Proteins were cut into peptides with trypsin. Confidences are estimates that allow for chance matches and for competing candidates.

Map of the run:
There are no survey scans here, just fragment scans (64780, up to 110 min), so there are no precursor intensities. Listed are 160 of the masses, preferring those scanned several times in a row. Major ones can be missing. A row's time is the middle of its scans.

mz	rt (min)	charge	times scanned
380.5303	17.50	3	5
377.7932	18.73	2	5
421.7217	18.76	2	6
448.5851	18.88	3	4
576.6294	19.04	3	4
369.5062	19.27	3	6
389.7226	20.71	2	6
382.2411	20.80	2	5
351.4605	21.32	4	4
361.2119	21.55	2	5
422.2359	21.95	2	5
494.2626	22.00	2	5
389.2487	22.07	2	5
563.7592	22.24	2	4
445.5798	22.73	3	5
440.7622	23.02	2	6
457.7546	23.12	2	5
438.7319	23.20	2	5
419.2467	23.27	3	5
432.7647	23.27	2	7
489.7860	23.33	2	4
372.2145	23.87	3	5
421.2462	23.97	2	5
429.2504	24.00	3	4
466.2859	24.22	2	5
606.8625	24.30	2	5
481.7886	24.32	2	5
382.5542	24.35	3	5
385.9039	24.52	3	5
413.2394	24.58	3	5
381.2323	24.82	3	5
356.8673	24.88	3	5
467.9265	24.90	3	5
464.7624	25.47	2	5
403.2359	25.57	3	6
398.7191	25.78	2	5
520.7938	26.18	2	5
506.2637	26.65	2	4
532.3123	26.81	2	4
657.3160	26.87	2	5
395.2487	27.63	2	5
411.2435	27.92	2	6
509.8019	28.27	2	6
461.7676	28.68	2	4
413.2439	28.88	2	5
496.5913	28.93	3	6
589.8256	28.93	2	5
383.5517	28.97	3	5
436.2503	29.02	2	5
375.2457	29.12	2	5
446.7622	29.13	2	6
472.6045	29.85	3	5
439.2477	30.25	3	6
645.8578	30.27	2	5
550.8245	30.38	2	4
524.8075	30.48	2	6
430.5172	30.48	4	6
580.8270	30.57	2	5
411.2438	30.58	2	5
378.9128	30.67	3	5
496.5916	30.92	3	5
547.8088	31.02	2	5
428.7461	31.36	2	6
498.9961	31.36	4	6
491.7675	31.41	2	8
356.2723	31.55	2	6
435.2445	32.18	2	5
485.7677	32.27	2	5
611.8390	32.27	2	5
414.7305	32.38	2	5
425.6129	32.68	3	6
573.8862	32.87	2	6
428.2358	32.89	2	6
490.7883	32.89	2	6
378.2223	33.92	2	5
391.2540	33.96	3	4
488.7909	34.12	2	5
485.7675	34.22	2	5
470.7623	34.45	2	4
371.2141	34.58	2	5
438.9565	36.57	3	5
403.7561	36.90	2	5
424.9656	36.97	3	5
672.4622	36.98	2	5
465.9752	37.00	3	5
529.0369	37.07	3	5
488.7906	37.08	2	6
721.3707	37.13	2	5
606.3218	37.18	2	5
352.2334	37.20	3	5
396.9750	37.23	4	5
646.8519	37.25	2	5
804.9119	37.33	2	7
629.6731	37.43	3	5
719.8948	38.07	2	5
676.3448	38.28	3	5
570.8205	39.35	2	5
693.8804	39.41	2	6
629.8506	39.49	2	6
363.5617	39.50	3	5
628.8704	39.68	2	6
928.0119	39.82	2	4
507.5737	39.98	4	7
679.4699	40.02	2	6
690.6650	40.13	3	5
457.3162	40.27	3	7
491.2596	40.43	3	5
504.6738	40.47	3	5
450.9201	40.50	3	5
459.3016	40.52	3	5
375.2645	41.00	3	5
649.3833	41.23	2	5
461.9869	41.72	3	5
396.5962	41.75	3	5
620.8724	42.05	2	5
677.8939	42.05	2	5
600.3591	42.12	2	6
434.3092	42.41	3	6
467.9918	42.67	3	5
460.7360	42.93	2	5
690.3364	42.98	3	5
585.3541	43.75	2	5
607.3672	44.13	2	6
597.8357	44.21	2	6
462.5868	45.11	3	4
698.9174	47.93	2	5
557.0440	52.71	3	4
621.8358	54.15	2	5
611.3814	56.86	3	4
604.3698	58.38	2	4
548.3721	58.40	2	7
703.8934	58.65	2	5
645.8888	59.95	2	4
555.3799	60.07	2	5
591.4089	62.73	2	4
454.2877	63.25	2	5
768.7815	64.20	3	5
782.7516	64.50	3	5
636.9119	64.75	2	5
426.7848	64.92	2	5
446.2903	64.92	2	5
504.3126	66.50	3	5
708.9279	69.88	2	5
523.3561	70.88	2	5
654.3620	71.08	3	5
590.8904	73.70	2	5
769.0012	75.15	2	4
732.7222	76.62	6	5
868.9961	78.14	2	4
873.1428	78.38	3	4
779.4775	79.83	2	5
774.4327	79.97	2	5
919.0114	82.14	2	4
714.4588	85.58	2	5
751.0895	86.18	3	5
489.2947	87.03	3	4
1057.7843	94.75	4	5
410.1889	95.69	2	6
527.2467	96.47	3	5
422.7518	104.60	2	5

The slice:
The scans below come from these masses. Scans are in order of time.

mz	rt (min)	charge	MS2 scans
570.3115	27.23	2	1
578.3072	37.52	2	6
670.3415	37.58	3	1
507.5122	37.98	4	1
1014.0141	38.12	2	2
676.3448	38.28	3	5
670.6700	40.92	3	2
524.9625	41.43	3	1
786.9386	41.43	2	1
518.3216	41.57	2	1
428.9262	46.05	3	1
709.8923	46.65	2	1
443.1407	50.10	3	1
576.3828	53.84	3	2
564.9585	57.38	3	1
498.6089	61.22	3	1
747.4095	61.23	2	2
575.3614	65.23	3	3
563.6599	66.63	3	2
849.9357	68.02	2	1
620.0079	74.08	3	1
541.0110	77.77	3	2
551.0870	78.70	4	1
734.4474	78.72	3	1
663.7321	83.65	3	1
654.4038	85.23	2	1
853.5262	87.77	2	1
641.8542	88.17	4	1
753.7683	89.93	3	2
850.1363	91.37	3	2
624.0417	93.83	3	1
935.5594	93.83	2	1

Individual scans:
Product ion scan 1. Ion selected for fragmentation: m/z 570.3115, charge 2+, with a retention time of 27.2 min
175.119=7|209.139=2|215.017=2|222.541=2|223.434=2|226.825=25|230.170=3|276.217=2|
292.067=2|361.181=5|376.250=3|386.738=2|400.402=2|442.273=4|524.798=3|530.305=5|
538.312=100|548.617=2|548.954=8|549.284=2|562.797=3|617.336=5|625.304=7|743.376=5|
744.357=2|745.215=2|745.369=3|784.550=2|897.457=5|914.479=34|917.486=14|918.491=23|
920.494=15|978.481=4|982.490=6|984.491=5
Peak identities:
mz,ion
175.12,y1 +R
530.31,y4 +QNL
617.34,y5 +S
376.25,b1 +(+304.21)-A
538.31,precursor-CH4SO 2+
Candidates, best first:
  (+304.21)-AM(+15.99)SQNLR [90%]

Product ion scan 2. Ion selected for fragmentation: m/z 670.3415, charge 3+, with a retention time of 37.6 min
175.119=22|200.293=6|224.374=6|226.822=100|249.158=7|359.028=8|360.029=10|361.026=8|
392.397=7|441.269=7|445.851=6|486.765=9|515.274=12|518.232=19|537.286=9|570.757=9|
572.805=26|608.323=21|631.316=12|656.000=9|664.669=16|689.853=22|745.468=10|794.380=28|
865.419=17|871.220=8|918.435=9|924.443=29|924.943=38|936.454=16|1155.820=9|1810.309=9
Peak identities:
mz,ion
175.12,y1 +R
518.23,y5
631.32,y6 +I
794.38,y7 +Y
865.42,y8 +A
936.45,y9 +A
486.77,b6 2+
537.29,b7 2+ +T
572.81,b8 2+ +A
608.32,b9 2+ +A
689.85,b10 2+ +Y
918.44,y9-H2O
664.67,precursor-NH3 3+
Candidates, best first:
  (+304.21)-RT(-18.01)DAQNTAAYIGNGDR [20%]
  (+304.21)-RTD(-18.01)AQNTAAYIGNGDR [15%]
Localization is not certain.

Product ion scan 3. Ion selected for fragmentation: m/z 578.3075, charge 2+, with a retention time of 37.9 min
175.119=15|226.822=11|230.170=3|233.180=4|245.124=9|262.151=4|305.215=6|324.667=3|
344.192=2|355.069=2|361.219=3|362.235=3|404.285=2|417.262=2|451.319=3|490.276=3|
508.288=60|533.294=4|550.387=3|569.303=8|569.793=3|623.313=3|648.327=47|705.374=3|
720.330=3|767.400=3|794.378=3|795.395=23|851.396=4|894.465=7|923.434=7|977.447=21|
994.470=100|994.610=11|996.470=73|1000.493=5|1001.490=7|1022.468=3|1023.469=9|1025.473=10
Peak identities:
mz,ion
175.12,y1 +R
262.15,y2 +S
361.22,y3 +V
508.29,y4 +F
623.31,y5 +D
794.38,y7 +GN
362.24,b1 +(+304.21)-G
648.33,b4 +GND
795.40,b5 +F
894.47,b6 +V
245.12,y2-NH3
344.19,y3-NH3
490.28,y4-H2O
720.33,y6-NH3
767.40,a5
569.30,precursor-H2O 2+
569.79,precursor-NH3 2+
305.22,intact tag
Candidates, best first:
  (+304.21)-GGNDFVSR [99%]

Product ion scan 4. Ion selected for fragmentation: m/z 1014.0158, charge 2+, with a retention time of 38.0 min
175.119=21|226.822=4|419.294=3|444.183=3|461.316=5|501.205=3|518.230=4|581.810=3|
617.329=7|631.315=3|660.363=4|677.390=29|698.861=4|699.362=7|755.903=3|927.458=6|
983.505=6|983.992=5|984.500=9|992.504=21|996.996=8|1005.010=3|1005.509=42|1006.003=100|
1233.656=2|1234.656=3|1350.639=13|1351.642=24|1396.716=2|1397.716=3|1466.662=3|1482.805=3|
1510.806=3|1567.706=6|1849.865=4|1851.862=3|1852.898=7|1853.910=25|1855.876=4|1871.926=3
Peak identities:
mz,ion
175.12,y1 +R
518.23,y5
631.32,y6 +I
1350.64,y13
461.32,b1 +(+304.21)-R
677.39,b3 +TD
581.81,b8 2+
1233.66,b9 +A
617.33,b9 2+
1396.72,b10 +Y
698.86,b10 2+
1852.90,b15
444.18,y4-NH3
501.21,y5-NH3
660.36,b3-NH3
1005.01,precursor-H2O 2+
1005.51,precursor-NH3 2+
699.36,b10 2+ iso1
1006.00,precursor-NH3 2+ iso1
1234.66,b9 iso1
1397.72,b10 iso1
Candidates, best first:
  (+304.21)-RTDAQNTAAYIGNGDR [90%]

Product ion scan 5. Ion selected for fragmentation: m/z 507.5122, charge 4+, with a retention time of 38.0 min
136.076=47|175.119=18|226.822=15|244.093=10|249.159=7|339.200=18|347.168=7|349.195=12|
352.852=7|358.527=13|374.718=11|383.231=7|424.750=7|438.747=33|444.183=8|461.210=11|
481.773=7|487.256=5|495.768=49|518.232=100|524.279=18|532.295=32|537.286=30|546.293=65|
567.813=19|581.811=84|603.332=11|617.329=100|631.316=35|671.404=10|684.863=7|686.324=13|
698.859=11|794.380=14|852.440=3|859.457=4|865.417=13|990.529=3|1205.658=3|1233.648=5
Same neutral mass as scan 4, at another charge and at about the same time. Recurring here: scan 4's b8 2+, b9, b9 2+, b10 2+, y1, y5 and y6.
Peak identities:
mz,ion
175.12,y1 +R
347.17,y3 +GD
461.21,y4 +N
518.23,y5 +G
631.32,y6 +I
794.38,y7 +Y
865.42,y8 +A
339.20,b3 2+ +(+304.21)-RTD
374.72,b4 2+ +A
438.75,b5 2+ +Q
990.53,b6 +N
495.77,b6 2+
546.29,b7 2+ +T
581.81,b8 2+ +A
1233.65,b9 +A
617.33,b9 2+
698.86,b10 2+ +Y
444.18,y4-NH3
859.46,b5-NH3
487.26,b6-NH3 2+
537.29,b7-H2O 2+
1205.66,a9
136.08,immonium Y
Candidates, best first:
  (+304.21)-RTDAQNTAAYIGNGDR [99%]

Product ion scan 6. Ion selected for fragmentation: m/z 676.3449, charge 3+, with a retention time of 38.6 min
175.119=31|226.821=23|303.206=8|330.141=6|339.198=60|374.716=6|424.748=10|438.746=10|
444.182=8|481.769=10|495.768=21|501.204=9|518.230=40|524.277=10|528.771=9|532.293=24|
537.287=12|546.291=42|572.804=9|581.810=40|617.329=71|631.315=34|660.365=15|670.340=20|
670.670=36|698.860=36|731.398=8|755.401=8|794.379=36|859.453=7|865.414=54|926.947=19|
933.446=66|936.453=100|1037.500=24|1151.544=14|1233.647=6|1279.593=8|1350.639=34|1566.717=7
The same neutral mass as scan 4, at another charge. Shared peaks include scan 4's b8 2+, b9, b9 2+, b10 2+, y1, y5, y6 and y13.
Peak identities:
mz,ion
175.12,y1 +R
518.23,y5
631.32,y6 +I
794.38,y7 +Y
865.41,y8 +A
936.45,y9 +A
1037.50,y10 +T
1151.54,y11 +N
1279.59,y12 +Q
1350.64,y13 +A
1566.72,y15 +TD
339.20,b3 2+ +(+304.21)-RTD
374.72,b4 2+ +A
438.75,b5 2+ +Q
495.77,b6 2+ +N
546.29,b7 2+ +T
581.81,b8 2+ +A
1233.65,b9 +A
617.33,b9 2+
698.86,b10 2+ +Y
755.40,b11 2+ +I
330.14,y3-NH3
444.18,y4-NH3
501.20,y5-NH3
660.37,b3-NH3
731.40,b4-NH3
859.45,b5-NH3
537.29,b7-H2O 2+
572.80,b8-H2O 2+
670.34,precursor-H2O 3+
670.67,precursor-NH3 3+
Candidates, best first:
  (+304.21)-RTDAQNTAAYIGNGDR [99%]

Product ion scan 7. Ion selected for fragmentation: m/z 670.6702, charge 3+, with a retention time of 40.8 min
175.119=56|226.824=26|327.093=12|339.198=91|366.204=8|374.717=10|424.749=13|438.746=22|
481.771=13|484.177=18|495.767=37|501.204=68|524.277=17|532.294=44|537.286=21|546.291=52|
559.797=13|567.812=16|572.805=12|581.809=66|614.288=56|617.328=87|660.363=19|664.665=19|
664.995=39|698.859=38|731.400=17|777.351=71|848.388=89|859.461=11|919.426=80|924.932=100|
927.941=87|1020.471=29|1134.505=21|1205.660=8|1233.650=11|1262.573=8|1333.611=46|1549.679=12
Compared with scan 6, this peptide measures about 17.02 Da lighter. Shared peaks include that scan's b5 2+, b6 2+, b7 2+, b8 2+, b9, b9 2+, b10 2+ and y1. Moved by the same mass: scan 6's y5 to 501.20, y6 to 614.29, y7 to 777.35, y8 to 848.39, y9 to 919.43.
Peak identities:
mz,ion
175.12,y1 +R
501.20,y5
614.29,y6 +I
777.35,y7 +Y
848.39,y8 +A
919.43,y9 +A
1020.47,y10 +T
1134.51,y11 +N
1262.57,y12 +Q
1333.61,y13 +A
1549.68,y15 +TD
339.20,b3 2+ +(+304.21)-RTD
374.72,b4 2+ +A
438.75,b5 2+ +Q
495.77,b6 2+ +N
546.29,b7 2+ +T
581.81,b8 2+ +A
1233.65,b9 +A
617.33,b9 2+
698.86,b10 2+ +Y
484.18,y5-NH3
660.36,b3-NH3
731.40,b4-NH3
366.20,b4-NH3 2+
859.46,b5-NH3
537.29,b7-H2O 2+
572.81,b8-H2O 2+
1205.66,a9
664.67,precursor-H2O 3+
665.00,precursor-NH3 3+
327.09,internal GN(-17.03)GD
Candidates, best first:
  (+304.21)-RTDAQNTAAYIGN(-17.03)GDR [70%]

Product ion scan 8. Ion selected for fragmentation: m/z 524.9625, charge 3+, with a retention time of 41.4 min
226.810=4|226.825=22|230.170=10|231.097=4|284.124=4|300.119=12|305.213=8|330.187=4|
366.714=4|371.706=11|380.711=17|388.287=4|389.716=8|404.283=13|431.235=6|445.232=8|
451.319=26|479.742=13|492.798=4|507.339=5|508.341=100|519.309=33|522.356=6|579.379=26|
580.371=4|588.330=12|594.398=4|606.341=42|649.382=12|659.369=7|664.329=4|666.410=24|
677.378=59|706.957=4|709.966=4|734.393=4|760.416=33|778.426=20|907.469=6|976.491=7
Peak identities:
mz,ion
451.32,y1 +K(+304.21)
508.34,y2 +G
579.38,y3 +A
666.41,y4 +S
404.28,b1 +(+304.21)-V
519.31,b2 +D
606.34,b3 +S
677.38,b4 +A
778.43,b5 +T
907.47,b6 +E
649.38,y4-NH3
389.72,y5-NH3 2+
588.33,b3-H2O
659.37,b4-H2O
760.42,b5-H2O
976.49,b7-H2O
231.10,internal TE
305.21,intact tag
Candidates, best first:
  (+304.21)-VDSATESAGK(+304.21) [99%]

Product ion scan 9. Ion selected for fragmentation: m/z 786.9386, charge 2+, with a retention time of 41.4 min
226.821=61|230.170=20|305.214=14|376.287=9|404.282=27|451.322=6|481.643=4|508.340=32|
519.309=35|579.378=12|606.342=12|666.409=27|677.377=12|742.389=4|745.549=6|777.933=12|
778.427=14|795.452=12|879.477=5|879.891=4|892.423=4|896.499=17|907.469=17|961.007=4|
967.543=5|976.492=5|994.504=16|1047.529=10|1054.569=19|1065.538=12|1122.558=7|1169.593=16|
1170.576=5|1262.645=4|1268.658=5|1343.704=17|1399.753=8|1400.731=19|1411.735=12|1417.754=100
The same neutral mass as scan 8, at another charge and at about the same time. Recurring here: that scan's b3, b4, b5, b6, y1, y2, y3 and y4.
Peak identities:
mz,ion
451.32,y1 +K(+304.21)
508.34,y2 +G
579.38,y3 +A
666.41,y4 +S
795.45,y5 +E
896.50,y6 +T
967.54,y7 +A
1054.57,y8 +S
1169.59,y9 +D
404.28,b1 +(+304.21)-V
519.31,b2 +D
606.34,b3 +S
677.38,b4 +A
778.43,b5 +T
907.47,b6 +E
994.50,b7 +S
1065.54,b8 +A
1122.56,b9 +G
879.48,y6-NH3
976.49,b7-H2O
1047.53,b8-H2O
376.29,a1
777.93,precursor-H2O 2+
305.21,intact tag
Candidates, best first:
  (+304.21)-VDSATESAGK(+304.21) [99%]

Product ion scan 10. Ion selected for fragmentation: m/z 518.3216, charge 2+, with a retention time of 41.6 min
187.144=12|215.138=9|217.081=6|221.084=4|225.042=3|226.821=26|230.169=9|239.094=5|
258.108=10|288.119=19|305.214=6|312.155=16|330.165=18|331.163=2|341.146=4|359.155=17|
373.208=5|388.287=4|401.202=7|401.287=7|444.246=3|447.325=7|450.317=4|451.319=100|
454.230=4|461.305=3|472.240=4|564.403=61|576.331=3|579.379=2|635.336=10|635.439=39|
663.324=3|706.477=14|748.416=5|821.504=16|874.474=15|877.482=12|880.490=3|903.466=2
Peak identities:
mz,ion
451.32,y1 +K(+304.21)
564.40,y2 +I
635.44,y3 +A
706.48,y4 +A
821.50,y5 +D
215.14,b2 +LT
330.17,b3 +D
401.20,b4 +A
472.24,b5 +A
312.16,b3-H2O
454.23,b5-H2O
187.14,a2
373.21,a4
444.25,a5
217.08,internal TD
258.11,internal DAA
288.12,internal TDA
359.16,internal TDAA
305.21,intact tag
Candidates, best first:
  LTDAAIK(+304.21) [98%]

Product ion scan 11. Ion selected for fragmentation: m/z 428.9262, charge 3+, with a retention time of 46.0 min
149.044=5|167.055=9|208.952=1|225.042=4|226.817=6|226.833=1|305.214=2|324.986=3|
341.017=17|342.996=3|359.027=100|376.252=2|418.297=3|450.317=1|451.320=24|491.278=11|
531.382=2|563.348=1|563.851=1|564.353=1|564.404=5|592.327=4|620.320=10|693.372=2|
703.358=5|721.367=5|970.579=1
Peak identities: -
Candidates, best first: unidentified

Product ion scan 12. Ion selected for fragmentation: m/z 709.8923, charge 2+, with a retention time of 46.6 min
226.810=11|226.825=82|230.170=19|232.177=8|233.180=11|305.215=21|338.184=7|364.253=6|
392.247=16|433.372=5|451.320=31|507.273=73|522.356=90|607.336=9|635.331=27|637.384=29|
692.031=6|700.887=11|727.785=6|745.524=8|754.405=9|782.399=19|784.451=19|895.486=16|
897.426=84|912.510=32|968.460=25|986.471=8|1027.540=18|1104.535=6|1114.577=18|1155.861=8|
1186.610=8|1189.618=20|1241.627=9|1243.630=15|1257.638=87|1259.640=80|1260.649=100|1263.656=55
Peak identities:
mz,ion
451.32,y1 +K(+304.21)
522.36,y2 +A
637.38,y3 +D
784.45,y4 +F
912.51,y5 +Q
1027.54,y6 +D
392.25,b1 +(+304.21)-S
507.27,b2 +D
635.33,b3 +Q
782.40,b4 +F
897.43,b5 +D
968.46,b6 +A
895.49,y5-NH3
364.25,a1
607.34,a3
754.41,a4
700.89,precursor-H2O 2+
305.22,intact tag
Candidates, best first:
  (+304.21)-SDQFDAK(+304.21) [99%]

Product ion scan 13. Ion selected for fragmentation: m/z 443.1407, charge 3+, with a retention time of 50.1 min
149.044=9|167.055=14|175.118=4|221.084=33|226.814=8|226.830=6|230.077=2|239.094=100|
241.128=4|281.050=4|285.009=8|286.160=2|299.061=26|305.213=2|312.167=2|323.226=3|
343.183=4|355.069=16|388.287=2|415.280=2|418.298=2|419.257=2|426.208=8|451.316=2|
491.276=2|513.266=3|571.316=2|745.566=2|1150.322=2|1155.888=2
Peak identities: -
Candidates, best first: unassigned

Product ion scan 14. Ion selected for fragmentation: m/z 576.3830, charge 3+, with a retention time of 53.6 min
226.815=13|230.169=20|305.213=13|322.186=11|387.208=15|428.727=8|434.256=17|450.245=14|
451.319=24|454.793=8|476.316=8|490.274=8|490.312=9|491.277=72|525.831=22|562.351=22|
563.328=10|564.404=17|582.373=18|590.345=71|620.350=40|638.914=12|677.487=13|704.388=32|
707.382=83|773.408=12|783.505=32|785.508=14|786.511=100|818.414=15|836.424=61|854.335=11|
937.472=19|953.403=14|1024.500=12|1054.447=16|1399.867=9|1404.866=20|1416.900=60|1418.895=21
Peak identities:
mz,ion
451.32,y1 +K(+304.21)
564.40,y2 +L
677.49,y3 +L
454.79,b3 2+ +(+304.21)-GK(+304.21)N
490.31,b4 2+ +A
525.83,b5 2+ +A
582.37,b6 2+ +L
638.91,b7 2+ +L
305.21,intact tag
Candidates, best first:
  (+304.21)-GK(+304.21)NAALLK(+304.21) [90%]
Likely also present: (+304.21)-EGVNSTESGLQFR (3+, m/z 576.63): y2 322.19, y3 450.25, b2 491.28, y4 563.33, b3 590.35, y5 620.35, b4 704.39, y6 707.38, y7 836.42, y8 937.47, y9 1024.50

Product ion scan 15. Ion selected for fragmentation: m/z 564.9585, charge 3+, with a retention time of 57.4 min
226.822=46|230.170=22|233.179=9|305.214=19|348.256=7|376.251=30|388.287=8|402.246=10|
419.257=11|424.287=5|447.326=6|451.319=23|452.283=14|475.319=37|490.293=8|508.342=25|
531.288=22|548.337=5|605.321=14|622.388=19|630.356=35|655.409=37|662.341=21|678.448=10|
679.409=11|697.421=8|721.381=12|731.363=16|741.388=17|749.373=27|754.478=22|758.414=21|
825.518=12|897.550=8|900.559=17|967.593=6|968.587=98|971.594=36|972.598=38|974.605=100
Peak identities:
mz,ion
402.25,y3 +NLR
531.29,y4 +E
630.36,y5 +V
758.41,y6 +Q
419.26,b1 +(+304.21)-N
490.29,b2 +A
605.32,b3 +D
662.34,b4 +G
749.37,b5 +S
741.39,y6-NH3
731.36,b5-H2O
721.38,a5
305.21,intact tag
Candidates, best first:
  (+304.21)-NADGSWQVENLR [99%]

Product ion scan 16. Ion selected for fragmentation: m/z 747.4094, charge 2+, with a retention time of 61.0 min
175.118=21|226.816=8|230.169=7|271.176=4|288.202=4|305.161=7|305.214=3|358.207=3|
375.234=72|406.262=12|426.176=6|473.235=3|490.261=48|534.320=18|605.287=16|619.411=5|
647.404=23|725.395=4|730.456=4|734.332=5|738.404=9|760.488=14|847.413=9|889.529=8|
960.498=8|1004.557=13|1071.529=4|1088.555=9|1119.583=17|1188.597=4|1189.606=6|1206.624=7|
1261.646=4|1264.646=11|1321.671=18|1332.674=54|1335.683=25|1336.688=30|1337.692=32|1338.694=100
Peak identities:
mz,ion
175.12,y1 +R
288.20,y2 +L
375.23,y3 +S
490.26,y4 +D
605.29,y5 +D
734.33,y6 +E
847.41,y7 +L
960.50,y8 +L
1088.56,y9 +Q
406.26,b1 +(+304.21)-T
534.32,b2 +Q
647.40,b3 +L
760.49,b4 +L
889.53,b5 +E
1004.56,b6 +D
1119.58,b7 +D
1206.62,b8 +S
271.18,y2-NH3
358.21,y3-NH3
473.24,y4-NH3
1071.53,y9-NH3
1188.60,b8-H2O
619.41,a3
738.40,precursor-H2O 2+
305.21,intact tag
Candidates, best first:
  (+304.21)-TQLLEDDSLR [99%]

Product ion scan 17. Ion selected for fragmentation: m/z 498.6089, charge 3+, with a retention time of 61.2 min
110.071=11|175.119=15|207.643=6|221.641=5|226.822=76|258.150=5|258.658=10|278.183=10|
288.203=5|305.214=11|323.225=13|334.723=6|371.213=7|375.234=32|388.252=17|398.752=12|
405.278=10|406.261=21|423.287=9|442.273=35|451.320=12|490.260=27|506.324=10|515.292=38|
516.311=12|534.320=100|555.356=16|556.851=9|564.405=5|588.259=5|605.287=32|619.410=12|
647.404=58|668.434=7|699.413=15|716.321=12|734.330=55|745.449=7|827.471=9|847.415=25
Same neutral mass as scan 16, in a different charge state and at about the same time. Recurring here: that scan's b3, y1, y2, y3, y4, y5, y6 and y7.
Peak identities:
mz,ion
175.12,y1 +R
288.20,y2 +L
375.23,y3 +S
490.26,y4 +D
605.29,y5 +D
734.33,y6 +E
847.42,y7 +L
406.26,b1 +(+304.21)-T
534.32,b2 +Q
647.40,b3 +L
588.26,y5-NH3
716.32,y6-H2O
516.31,b2-H2O
506.32,a2
619.41,a3
305.21,intact tag
Candidates, best first:
  (+304.21)-TQLLEDDSLR [99%]

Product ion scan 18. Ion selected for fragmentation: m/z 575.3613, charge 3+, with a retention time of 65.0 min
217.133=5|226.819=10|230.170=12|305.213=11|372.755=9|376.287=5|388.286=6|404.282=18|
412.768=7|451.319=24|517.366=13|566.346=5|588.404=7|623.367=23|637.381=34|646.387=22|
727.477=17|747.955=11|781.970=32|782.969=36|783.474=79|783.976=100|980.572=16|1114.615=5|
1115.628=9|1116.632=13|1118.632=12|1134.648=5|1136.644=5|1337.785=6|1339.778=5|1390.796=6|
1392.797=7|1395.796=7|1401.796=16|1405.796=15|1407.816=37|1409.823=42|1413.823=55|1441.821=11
Peak identities:
mz,ion
451.32,y1 +K(+304.21)
566.35,y2 +D
623.37,y3 +G
980.57,y6 +PFI
404.28,b1 +(+304.21)-V
517.37,b2 +I
588.40,b3 +A
372.76,b4 2+ +R
637.38,b9 2+
727.48,b4-NH3
412.77,b5-NH3 2+
376.29,a1
305.21,intact tag
Candidates, best first:
  (+304.21)-VIARPFIGDK(+304.21) [99%]

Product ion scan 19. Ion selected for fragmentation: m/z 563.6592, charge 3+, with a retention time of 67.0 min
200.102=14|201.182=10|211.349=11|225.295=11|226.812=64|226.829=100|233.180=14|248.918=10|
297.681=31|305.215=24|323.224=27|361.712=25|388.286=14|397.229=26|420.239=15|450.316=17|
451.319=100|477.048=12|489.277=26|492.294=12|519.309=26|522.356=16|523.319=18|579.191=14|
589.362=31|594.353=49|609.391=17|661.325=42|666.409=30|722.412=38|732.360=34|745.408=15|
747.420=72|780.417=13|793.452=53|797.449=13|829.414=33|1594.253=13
Peak identities:
mz,ion
451.32,y1 +K(+304.21)
522.36,y2 +A
609.39,y3 +S
666.41,y4 +G
797.45,y5 +M
523.32,b2 +(+304.21)-FA
594.35,b3 +A
722.41,b4 +Q
793.45,b5 +A
780.42,y5-NH3
305.22,intact tag
Candidates, best first:
  (+304.21)-FAAQAVMGSAK(+304.21) [99%]

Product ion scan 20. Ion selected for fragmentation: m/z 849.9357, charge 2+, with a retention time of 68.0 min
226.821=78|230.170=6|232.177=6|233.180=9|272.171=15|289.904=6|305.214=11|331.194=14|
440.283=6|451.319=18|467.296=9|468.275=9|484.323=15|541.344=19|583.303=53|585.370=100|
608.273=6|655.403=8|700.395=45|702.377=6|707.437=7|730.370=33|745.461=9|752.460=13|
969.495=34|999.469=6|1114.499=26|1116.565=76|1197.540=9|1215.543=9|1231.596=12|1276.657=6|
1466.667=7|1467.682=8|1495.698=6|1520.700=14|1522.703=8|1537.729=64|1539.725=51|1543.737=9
Peak identities:
mz,ion
484.32,y4
585.37,y5 +T
700.40,y6 +D
969.50,y9 +PGD
1116.57,y10 +F
1231.60,y11 +D
468.28,b1 +(+304.21)-Y
583.30,b2 +D
730.37,b3 +F
999.47,b6 +PGD
1114.50,b7 +D
1215.54,b8 +T
467.30,y4-NH3
1197.54,b8-H2O
440.28,a1
702.38,a3
305.21,intact tag
Candidates, best first:
  (+304.21)-YDFPGDDTPIVR [99%]

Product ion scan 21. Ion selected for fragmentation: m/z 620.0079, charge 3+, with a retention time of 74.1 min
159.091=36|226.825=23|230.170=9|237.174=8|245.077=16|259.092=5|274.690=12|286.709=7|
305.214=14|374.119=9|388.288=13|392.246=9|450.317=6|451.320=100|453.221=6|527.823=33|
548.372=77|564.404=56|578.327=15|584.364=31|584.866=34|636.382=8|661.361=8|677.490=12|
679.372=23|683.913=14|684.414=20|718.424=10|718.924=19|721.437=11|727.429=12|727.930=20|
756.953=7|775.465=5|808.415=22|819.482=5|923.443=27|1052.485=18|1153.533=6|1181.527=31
Peak identities:
mz,ion
451.32,y1 +K(+304.21)
564.40,y2 +L
677.49,y3 +L
392.25,b1 +(+304.21)-S
578.33,b2 +W
679.37,b3 +T
808.42,b4 +E
923.44,b5 +D
1052.49,b6 +E
1181.53,b7 +E
661.36,b3-H2O
1153.53,a7
245.08,internal ED
259.09,internal EE
374.12,internal EDE
159.09,immonium W
305.21,intact tag
Candidates, best first:
  (+304.21)-SWTEDEELLK(+304.21) [99%]

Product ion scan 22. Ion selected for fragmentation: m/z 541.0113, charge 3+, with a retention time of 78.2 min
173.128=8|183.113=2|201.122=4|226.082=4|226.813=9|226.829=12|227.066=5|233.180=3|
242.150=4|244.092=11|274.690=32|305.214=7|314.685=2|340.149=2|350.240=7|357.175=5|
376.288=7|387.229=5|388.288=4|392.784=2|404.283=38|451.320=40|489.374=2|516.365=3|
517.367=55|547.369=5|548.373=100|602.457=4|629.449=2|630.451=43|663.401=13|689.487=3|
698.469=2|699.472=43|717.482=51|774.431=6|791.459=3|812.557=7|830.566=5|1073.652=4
Peak identities:
mz,ion
451.32,y1 +K(+304.21)
548.37,y2 +P
274.69,y2 2+
663.40,y3 +D
791.46,y4 +Q
404.28,b1 +(+304.21)-V
517.37,b2 +L
630.45,b3 +L
717.48,b4 +S
830.57,b5 +L
1073.65,b7 +QD
774.43,y4-NH3
387.23,y4-H2O 2+
699.47,b4-H2O
812.56,b5-H2O
376.29,a1
489.37,a2
602.46,a3
689.49,a4
173.13,internal LS-CO
183.11,internal LS-H2O
201.12,internal LS
242.15,internal LQ
244.09,internal QD
357.18,internal LQD
305.21,intact tag
Candidates, best first:
  (+304.21)-VLLSLQDPK(+304.21) [99%]

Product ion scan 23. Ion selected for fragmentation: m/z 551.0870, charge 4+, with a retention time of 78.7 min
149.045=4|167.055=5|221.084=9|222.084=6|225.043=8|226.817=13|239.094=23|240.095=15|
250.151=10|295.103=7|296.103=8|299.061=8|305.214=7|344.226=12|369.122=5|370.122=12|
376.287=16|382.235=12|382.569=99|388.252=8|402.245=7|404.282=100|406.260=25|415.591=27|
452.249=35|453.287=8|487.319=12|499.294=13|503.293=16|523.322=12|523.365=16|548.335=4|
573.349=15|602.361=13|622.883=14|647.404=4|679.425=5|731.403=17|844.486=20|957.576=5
Peak identities:
mz,ion
402.25,y4
503.29,y5 +T
602.36,y6 +V
731.40,y7 +E
844.49,y8 +L
957.58,y9 +I
499.29,b2 +(+304.21)-GH
250.15,b2 2+
344.23,b4 3+ +VK(+304.21)
573.35,b5 2+ +D
382.57,b5 3+
622.88,b6 2+ +V
415.59,b6 3+
679.43,b7 2+ +I
453.29,b7 3+
548.34,internal K(+304.21)D
647.40,internal VK(+304.21)D
305.21,intact tag
Candidates, best first:
  (+304.21)-GHVK(+304.21)DVILEVTGGIR [99%]

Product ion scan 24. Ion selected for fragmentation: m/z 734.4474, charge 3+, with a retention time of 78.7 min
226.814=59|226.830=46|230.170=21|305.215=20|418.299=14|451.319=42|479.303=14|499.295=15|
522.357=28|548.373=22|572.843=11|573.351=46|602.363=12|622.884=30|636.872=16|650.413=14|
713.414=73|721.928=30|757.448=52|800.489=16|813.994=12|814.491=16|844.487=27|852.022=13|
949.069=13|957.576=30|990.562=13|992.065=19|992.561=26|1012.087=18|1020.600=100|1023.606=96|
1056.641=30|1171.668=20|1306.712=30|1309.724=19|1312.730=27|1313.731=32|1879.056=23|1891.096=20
The same neutral mass as scan 23, at another charge and at about the same time. Recurring here: that scan's b2, b5 2+, b6 2+, y6, y8 and y9.
Peak identities:
mz,ion
602.36,y6
844.49,y8 +LE
957.58,y9 +I
1056.64,y10 +V
1171.67,y11 +D
852.02,y13 2+ +VK(+304.21)
499.30,b2 +(+304.21)-GH
573.35,b5 2+ +VK(+304.21)D
622.88,b6 2+ +V
800.49,b9 2+ +ILE
305.22,intact tag
Candidates, best first:
  (+304.21)-GHVK(+304.21)DVILEVTGGIR [90%]

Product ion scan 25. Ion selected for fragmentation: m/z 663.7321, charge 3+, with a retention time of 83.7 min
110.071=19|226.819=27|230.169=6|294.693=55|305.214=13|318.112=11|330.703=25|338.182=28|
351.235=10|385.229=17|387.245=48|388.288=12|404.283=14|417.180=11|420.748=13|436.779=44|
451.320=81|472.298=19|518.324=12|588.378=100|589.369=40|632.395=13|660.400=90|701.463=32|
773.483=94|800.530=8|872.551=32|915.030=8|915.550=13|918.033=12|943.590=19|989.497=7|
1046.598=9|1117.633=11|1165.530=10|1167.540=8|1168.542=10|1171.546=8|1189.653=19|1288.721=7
Peak identities:
mz,ion
451.32,y1 +K(+304.21)
588.38,y2 +H
294.69,y2 2+
701.46,y3 +I
351.24,y3 2+
800.53,y4 +V
915.55,y5 +D
1046.60,y6 +M
1117.63,y7 +A
404.28,b1 +(+304.21)-V
518.32,b2 +N
660.40,b4 +AA
773.48,b5 +L
872.55,b6 +V
943.59,b7 +A
1189.65,b9 +MD
1288.72,b10 +V
318.11,internal AMD
417.18,internal VAMD
110.07,immonium H
305.21,intact tag
Candidates, best first:
  (+304.21)-VNAALVAMDVIHK(+304.21) [99%]

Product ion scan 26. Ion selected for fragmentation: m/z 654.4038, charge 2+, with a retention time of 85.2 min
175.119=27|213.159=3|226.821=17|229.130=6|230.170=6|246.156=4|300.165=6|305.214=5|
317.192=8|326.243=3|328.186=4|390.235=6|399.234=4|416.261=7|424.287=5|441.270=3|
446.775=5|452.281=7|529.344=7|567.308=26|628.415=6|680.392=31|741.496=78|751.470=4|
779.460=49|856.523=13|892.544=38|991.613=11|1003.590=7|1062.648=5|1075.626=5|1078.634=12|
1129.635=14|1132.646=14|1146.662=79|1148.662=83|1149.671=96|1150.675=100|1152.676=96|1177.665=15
Peak identities:
mz,ion
175.12,y1 +R
246.16,y2 +A
317.19,y3 +A
416.26,y4 +V
529.34,y5 +L
628.42,y6 +V
741.50,y7 +L
856.52,y8 +D
452.28,b1 +(+304.21)-F
567.31,b2 +D
680.39,b3 +L
779.46,b4 +V
892.54,b5 +L
991.61,b6 +V
1062.65,b7 +A
229.13,y2-NH3
300.17,y3-NH3
399.23,y4-NH3
424.29,a1
751.47,a4
326.24,internal LVL
328.19,internal DLV
441.27,internal DLVL
305.21,intact tag
Candidates, best first:
  (+304.21)-FDLVLVAAR [99%]

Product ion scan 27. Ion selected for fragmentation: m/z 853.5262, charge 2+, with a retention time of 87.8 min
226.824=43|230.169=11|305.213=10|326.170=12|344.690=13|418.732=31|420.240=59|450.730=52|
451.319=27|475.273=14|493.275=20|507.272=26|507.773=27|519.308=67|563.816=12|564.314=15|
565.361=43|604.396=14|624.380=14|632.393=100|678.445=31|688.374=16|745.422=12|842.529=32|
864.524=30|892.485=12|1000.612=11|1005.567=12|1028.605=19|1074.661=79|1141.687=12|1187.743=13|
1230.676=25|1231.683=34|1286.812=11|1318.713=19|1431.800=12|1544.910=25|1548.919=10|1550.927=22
Peak identities:
mz,ion
451.32,y1 +K(+304.21)
565.36,y2 +N
678.45,y3 +L
864.52,y4 +W
1074.66,y6 +PL
1187.74,y7 +L
1286.81,y8 +V
420.24,b1 +(+304.21)-D
519.31,b2 +V
632.39,b3 +L
842.53,b5 +PL
1028.61,b6 +W
1141.69,b7 +L
604.40,a3
1000.61,a6
305.21,intact tag
Candidates, best first:
  (+304.21)-DVLPLWLNK(+304.21) [99%]

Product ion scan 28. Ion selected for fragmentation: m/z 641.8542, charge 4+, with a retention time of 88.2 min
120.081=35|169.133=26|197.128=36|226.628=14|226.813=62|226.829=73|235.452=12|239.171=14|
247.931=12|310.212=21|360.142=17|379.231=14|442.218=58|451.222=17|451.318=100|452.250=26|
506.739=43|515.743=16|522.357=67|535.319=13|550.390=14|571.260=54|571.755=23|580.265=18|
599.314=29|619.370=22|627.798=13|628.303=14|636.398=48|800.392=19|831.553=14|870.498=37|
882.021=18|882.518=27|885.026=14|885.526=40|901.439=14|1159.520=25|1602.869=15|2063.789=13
Peak identities:
mz,ion
451.32,y1 +K(+304.21)
522.36,y2 +A
636.40,y3 +N
870.50,y5 +SF
452.25,b1 +(+304.21)-M(+15.99)
599.31,b2 +F
800.39,b4 +SN
901.44,b5 +T
1159.52,b7 +EE
619.37,y3-NH3
535.32,b2-CH4SO
310.21,internal LPV
360.14,internal TEE
120.08,immonium F
Candidates, best first:
  (+304.21)-M(+15.99)FSNTEELLPVISFNAK(+304.21) [99%]

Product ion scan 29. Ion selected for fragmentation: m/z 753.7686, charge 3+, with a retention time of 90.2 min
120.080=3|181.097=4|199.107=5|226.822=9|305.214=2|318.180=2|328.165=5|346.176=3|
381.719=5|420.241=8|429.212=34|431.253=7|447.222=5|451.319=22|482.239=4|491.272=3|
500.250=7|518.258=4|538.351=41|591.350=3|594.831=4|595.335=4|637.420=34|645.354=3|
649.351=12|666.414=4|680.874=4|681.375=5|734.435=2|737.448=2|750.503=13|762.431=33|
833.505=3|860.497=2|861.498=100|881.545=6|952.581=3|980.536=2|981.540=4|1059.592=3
Peak identities:
mz,ion
451.32,y1 +K(+304.21)
538.35,y2 +S
637.42,y3 +V
750.50,y4 +I
881.55,y5 +M
952.58,y6 +A
420.24,b1 +(+304.21)-N(+0.98)
649.35,b4 +GTA
762.43,b5 +L
861.50,b6 +V
1059.59,b8 +PT
734.44,a5
833.51,a6
181.10,internal PT-H2O
199.11,internal PT
328.17,internal PTF-H2O
346.18,internal PTF
447.22,internal PTFT
518.26,internal PTFTA
120.08,immonium F
305.21,intact tag
Candidates, best first:
  (+304.21)-N(+0.98)GTALVPTFTAMIVSK(+304.21) [99%]

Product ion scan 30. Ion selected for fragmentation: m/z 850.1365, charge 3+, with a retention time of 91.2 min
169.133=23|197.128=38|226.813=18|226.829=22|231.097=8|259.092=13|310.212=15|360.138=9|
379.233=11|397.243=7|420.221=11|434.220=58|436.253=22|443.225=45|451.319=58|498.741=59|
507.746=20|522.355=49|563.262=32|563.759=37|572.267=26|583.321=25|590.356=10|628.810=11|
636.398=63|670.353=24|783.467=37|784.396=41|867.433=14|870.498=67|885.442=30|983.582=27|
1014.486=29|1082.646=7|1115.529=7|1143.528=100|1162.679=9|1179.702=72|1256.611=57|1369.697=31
Against scan 28, the neutral mass is about 16.00 Da lighter. Recurring here: scan 28's y1, y2, y3 and y5. Shifted by that mass: scan 28's b1 to 436.25, b2 to 583.32, b4 to 784.40, b5 to 885.44, b7 to 1143.53.
Peak identities:
mz,ion
451.32,y1 +K(+304.21)
522.36,y2 +A
636.40,y3 +N
783.47,y4 +F
870.50,y5 +S
983.58,y6 +I
1082.65,y7 +V
1179.70,y8 +P
590.36,y8 2+
436.25,b1 +(+304.21)-M
583.32,b2 +F
670.35,b3 +S
784.40,b4 +N
885.44,b5 +T
1014.49,b6 +E
1143.53,b7 +E
1256.61,b8 +L
1369.70,b9 +L
1162.68,y8-NH3
867.43,b5-H2O
1115.53,a7
169.13,internal PV-CO
197.13,internal PV
231.10,internal TE
259.09,internal EE
310.21,internal LPV
360.14,internal TEE
397.24,internal PVIS
Candidates, best first:
  (+304.21)-MFSNTEELLPVISFNAK(+304.21) [99%]

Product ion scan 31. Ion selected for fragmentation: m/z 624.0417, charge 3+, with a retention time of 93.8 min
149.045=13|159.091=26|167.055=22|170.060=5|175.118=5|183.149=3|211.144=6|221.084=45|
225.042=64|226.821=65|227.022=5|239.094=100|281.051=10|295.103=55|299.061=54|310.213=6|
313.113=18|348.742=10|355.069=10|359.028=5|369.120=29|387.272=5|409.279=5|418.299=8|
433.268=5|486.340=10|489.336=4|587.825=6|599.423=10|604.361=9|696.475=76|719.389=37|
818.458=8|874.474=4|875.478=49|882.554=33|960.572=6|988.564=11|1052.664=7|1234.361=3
Peak identities:
mz,ion
175.12,y1 +R
387.27,y3 +VI
486.34,y4 +V
599.42,y5 +L
696.48,y6 +P
348.74,y6 2+
882.55,y7 +W
1052.66,y9 +GI
418.30,b1 +(+304.21)-L
489.34,b2 +A
604.36,b3 +D
719.39,b4 +D
818.46,b5 +V
875.48,b6 +G
988.56,b7 +I
433.27,y7-NH3 2+
960.57,a7
310.21,internal PLV
409.28,internal PLVV
159.09,immonium W
Candidates, best first:
  (+304.21)-LADDVGIWPLVVIR [99%]

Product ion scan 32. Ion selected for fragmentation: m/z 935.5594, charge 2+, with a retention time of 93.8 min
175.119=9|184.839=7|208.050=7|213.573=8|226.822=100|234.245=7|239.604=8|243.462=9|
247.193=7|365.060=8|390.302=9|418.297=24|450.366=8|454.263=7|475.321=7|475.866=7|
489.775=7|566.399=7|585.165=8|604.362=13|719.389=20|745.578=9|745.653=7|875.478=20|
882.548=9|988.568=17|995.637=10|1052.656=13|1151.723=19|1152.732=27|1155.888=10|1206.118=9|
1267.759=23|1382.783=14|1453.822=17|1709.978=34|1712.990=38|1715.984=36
Same neutral mass as scan 31, at another charge and at about the same time. The peaks in common include that scan's b1, b3, b4, b6, b7, y1, y7 and y9.
Peak identities:
mz,ion
175.12,y1 +R
882.55,y7
995.64,y8 +I
1052.66,y9 +G
1151.72,y10 +V
418.30,b1 +(+304.21)-L
604.36,b3 +AD
719.39,b4 +D
875.48,b6 +VG
988.57,b7 +I
390.30,a1
Candidates, best first:
  (+304.21)-LADDVGIWPLVVIR [99%]

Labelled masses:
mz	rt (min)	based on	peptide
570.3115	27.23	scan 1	(+304.21)-AM(+15.99)SQNLR
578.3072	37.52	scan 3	(+304.21)-GGNDFVSR
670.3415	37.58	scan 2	(+304.21)-RT(-18.01)DAQNTAAYIGNGDR (only a guess)
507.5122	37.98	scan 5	(+304.21)-RTDAQNTAAYIGNGDR
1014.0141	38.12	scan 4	(+304.21)-RTDAQNTAAYIGNGDR
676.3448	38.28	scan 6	(+304.21)-RTDAQNTAAYIGNGDR
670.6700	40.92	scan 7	(+304.21)-RTDAQNTAAYIGN(-17.03)GDR (uncertain)
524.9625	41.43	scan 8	(+304.21)-VDSATESAGK(+304.21)
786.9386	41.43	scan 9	(+304.21)-VDSATESAGK(+304.21)
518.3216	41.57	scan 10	LTDAAIK(+304.21)
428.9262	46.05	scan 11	unknown
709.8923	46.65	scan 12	(+304.21)-SDQFDAK(+304.21)
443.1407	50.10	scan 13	unknown
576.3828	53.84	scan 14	(+304.21)-GK(+304.21)NAALLK(+304.21)
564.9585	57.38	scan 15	(+304.21)-NADGSWQVENLR
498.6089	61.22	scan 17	(+304.21)-TQLLEDDSLR
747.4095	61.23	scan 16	(+304.21)-TQLLEDDSLR
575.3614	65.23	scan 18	(+304.21)-VIARPFIGDK(+304.21)
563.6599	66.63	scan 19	(+304.21)-FAAQAVMGSAK(+304.21)
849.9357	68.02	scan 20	(+304.21)-YDFPGDDTPIVR
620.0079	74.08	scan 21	(+304.21)-SWTEDEELLK(+304.21)
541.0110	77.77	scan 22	(+304.21)-VLLSLQDPK(+304.21)
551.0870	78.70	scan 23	(+304.21)-GHVK(+304.21)DVILEVTGGIR
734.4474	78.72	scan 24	(+304.21)-GHVK(+304.21)DVILEVTGGIR
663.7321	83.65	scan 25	(+304.21)-VNAALVAMDVIHK(+304.21)
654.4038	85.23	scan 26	(+304.21)-FDLVLVAAR
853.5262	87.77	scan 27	(+304.21)-DVLPLWLNK(+304.21)
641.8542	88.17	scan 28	(+304.21)-M(+15.99)FSNTEELLPVISFNAK(+304.21)
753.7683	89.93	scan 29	(+304.21)-N(+0.98)GTALVPTFTAMIVSK(+304.21)
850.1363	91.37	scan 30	(+304.21)-MFSNTEELLPVISFNAK(+304.21)
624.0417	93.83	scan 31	(+304.21)-LADDVGIWPLVVIR
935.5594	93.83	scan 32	(+304.21)-LADDVGIWPLVVIR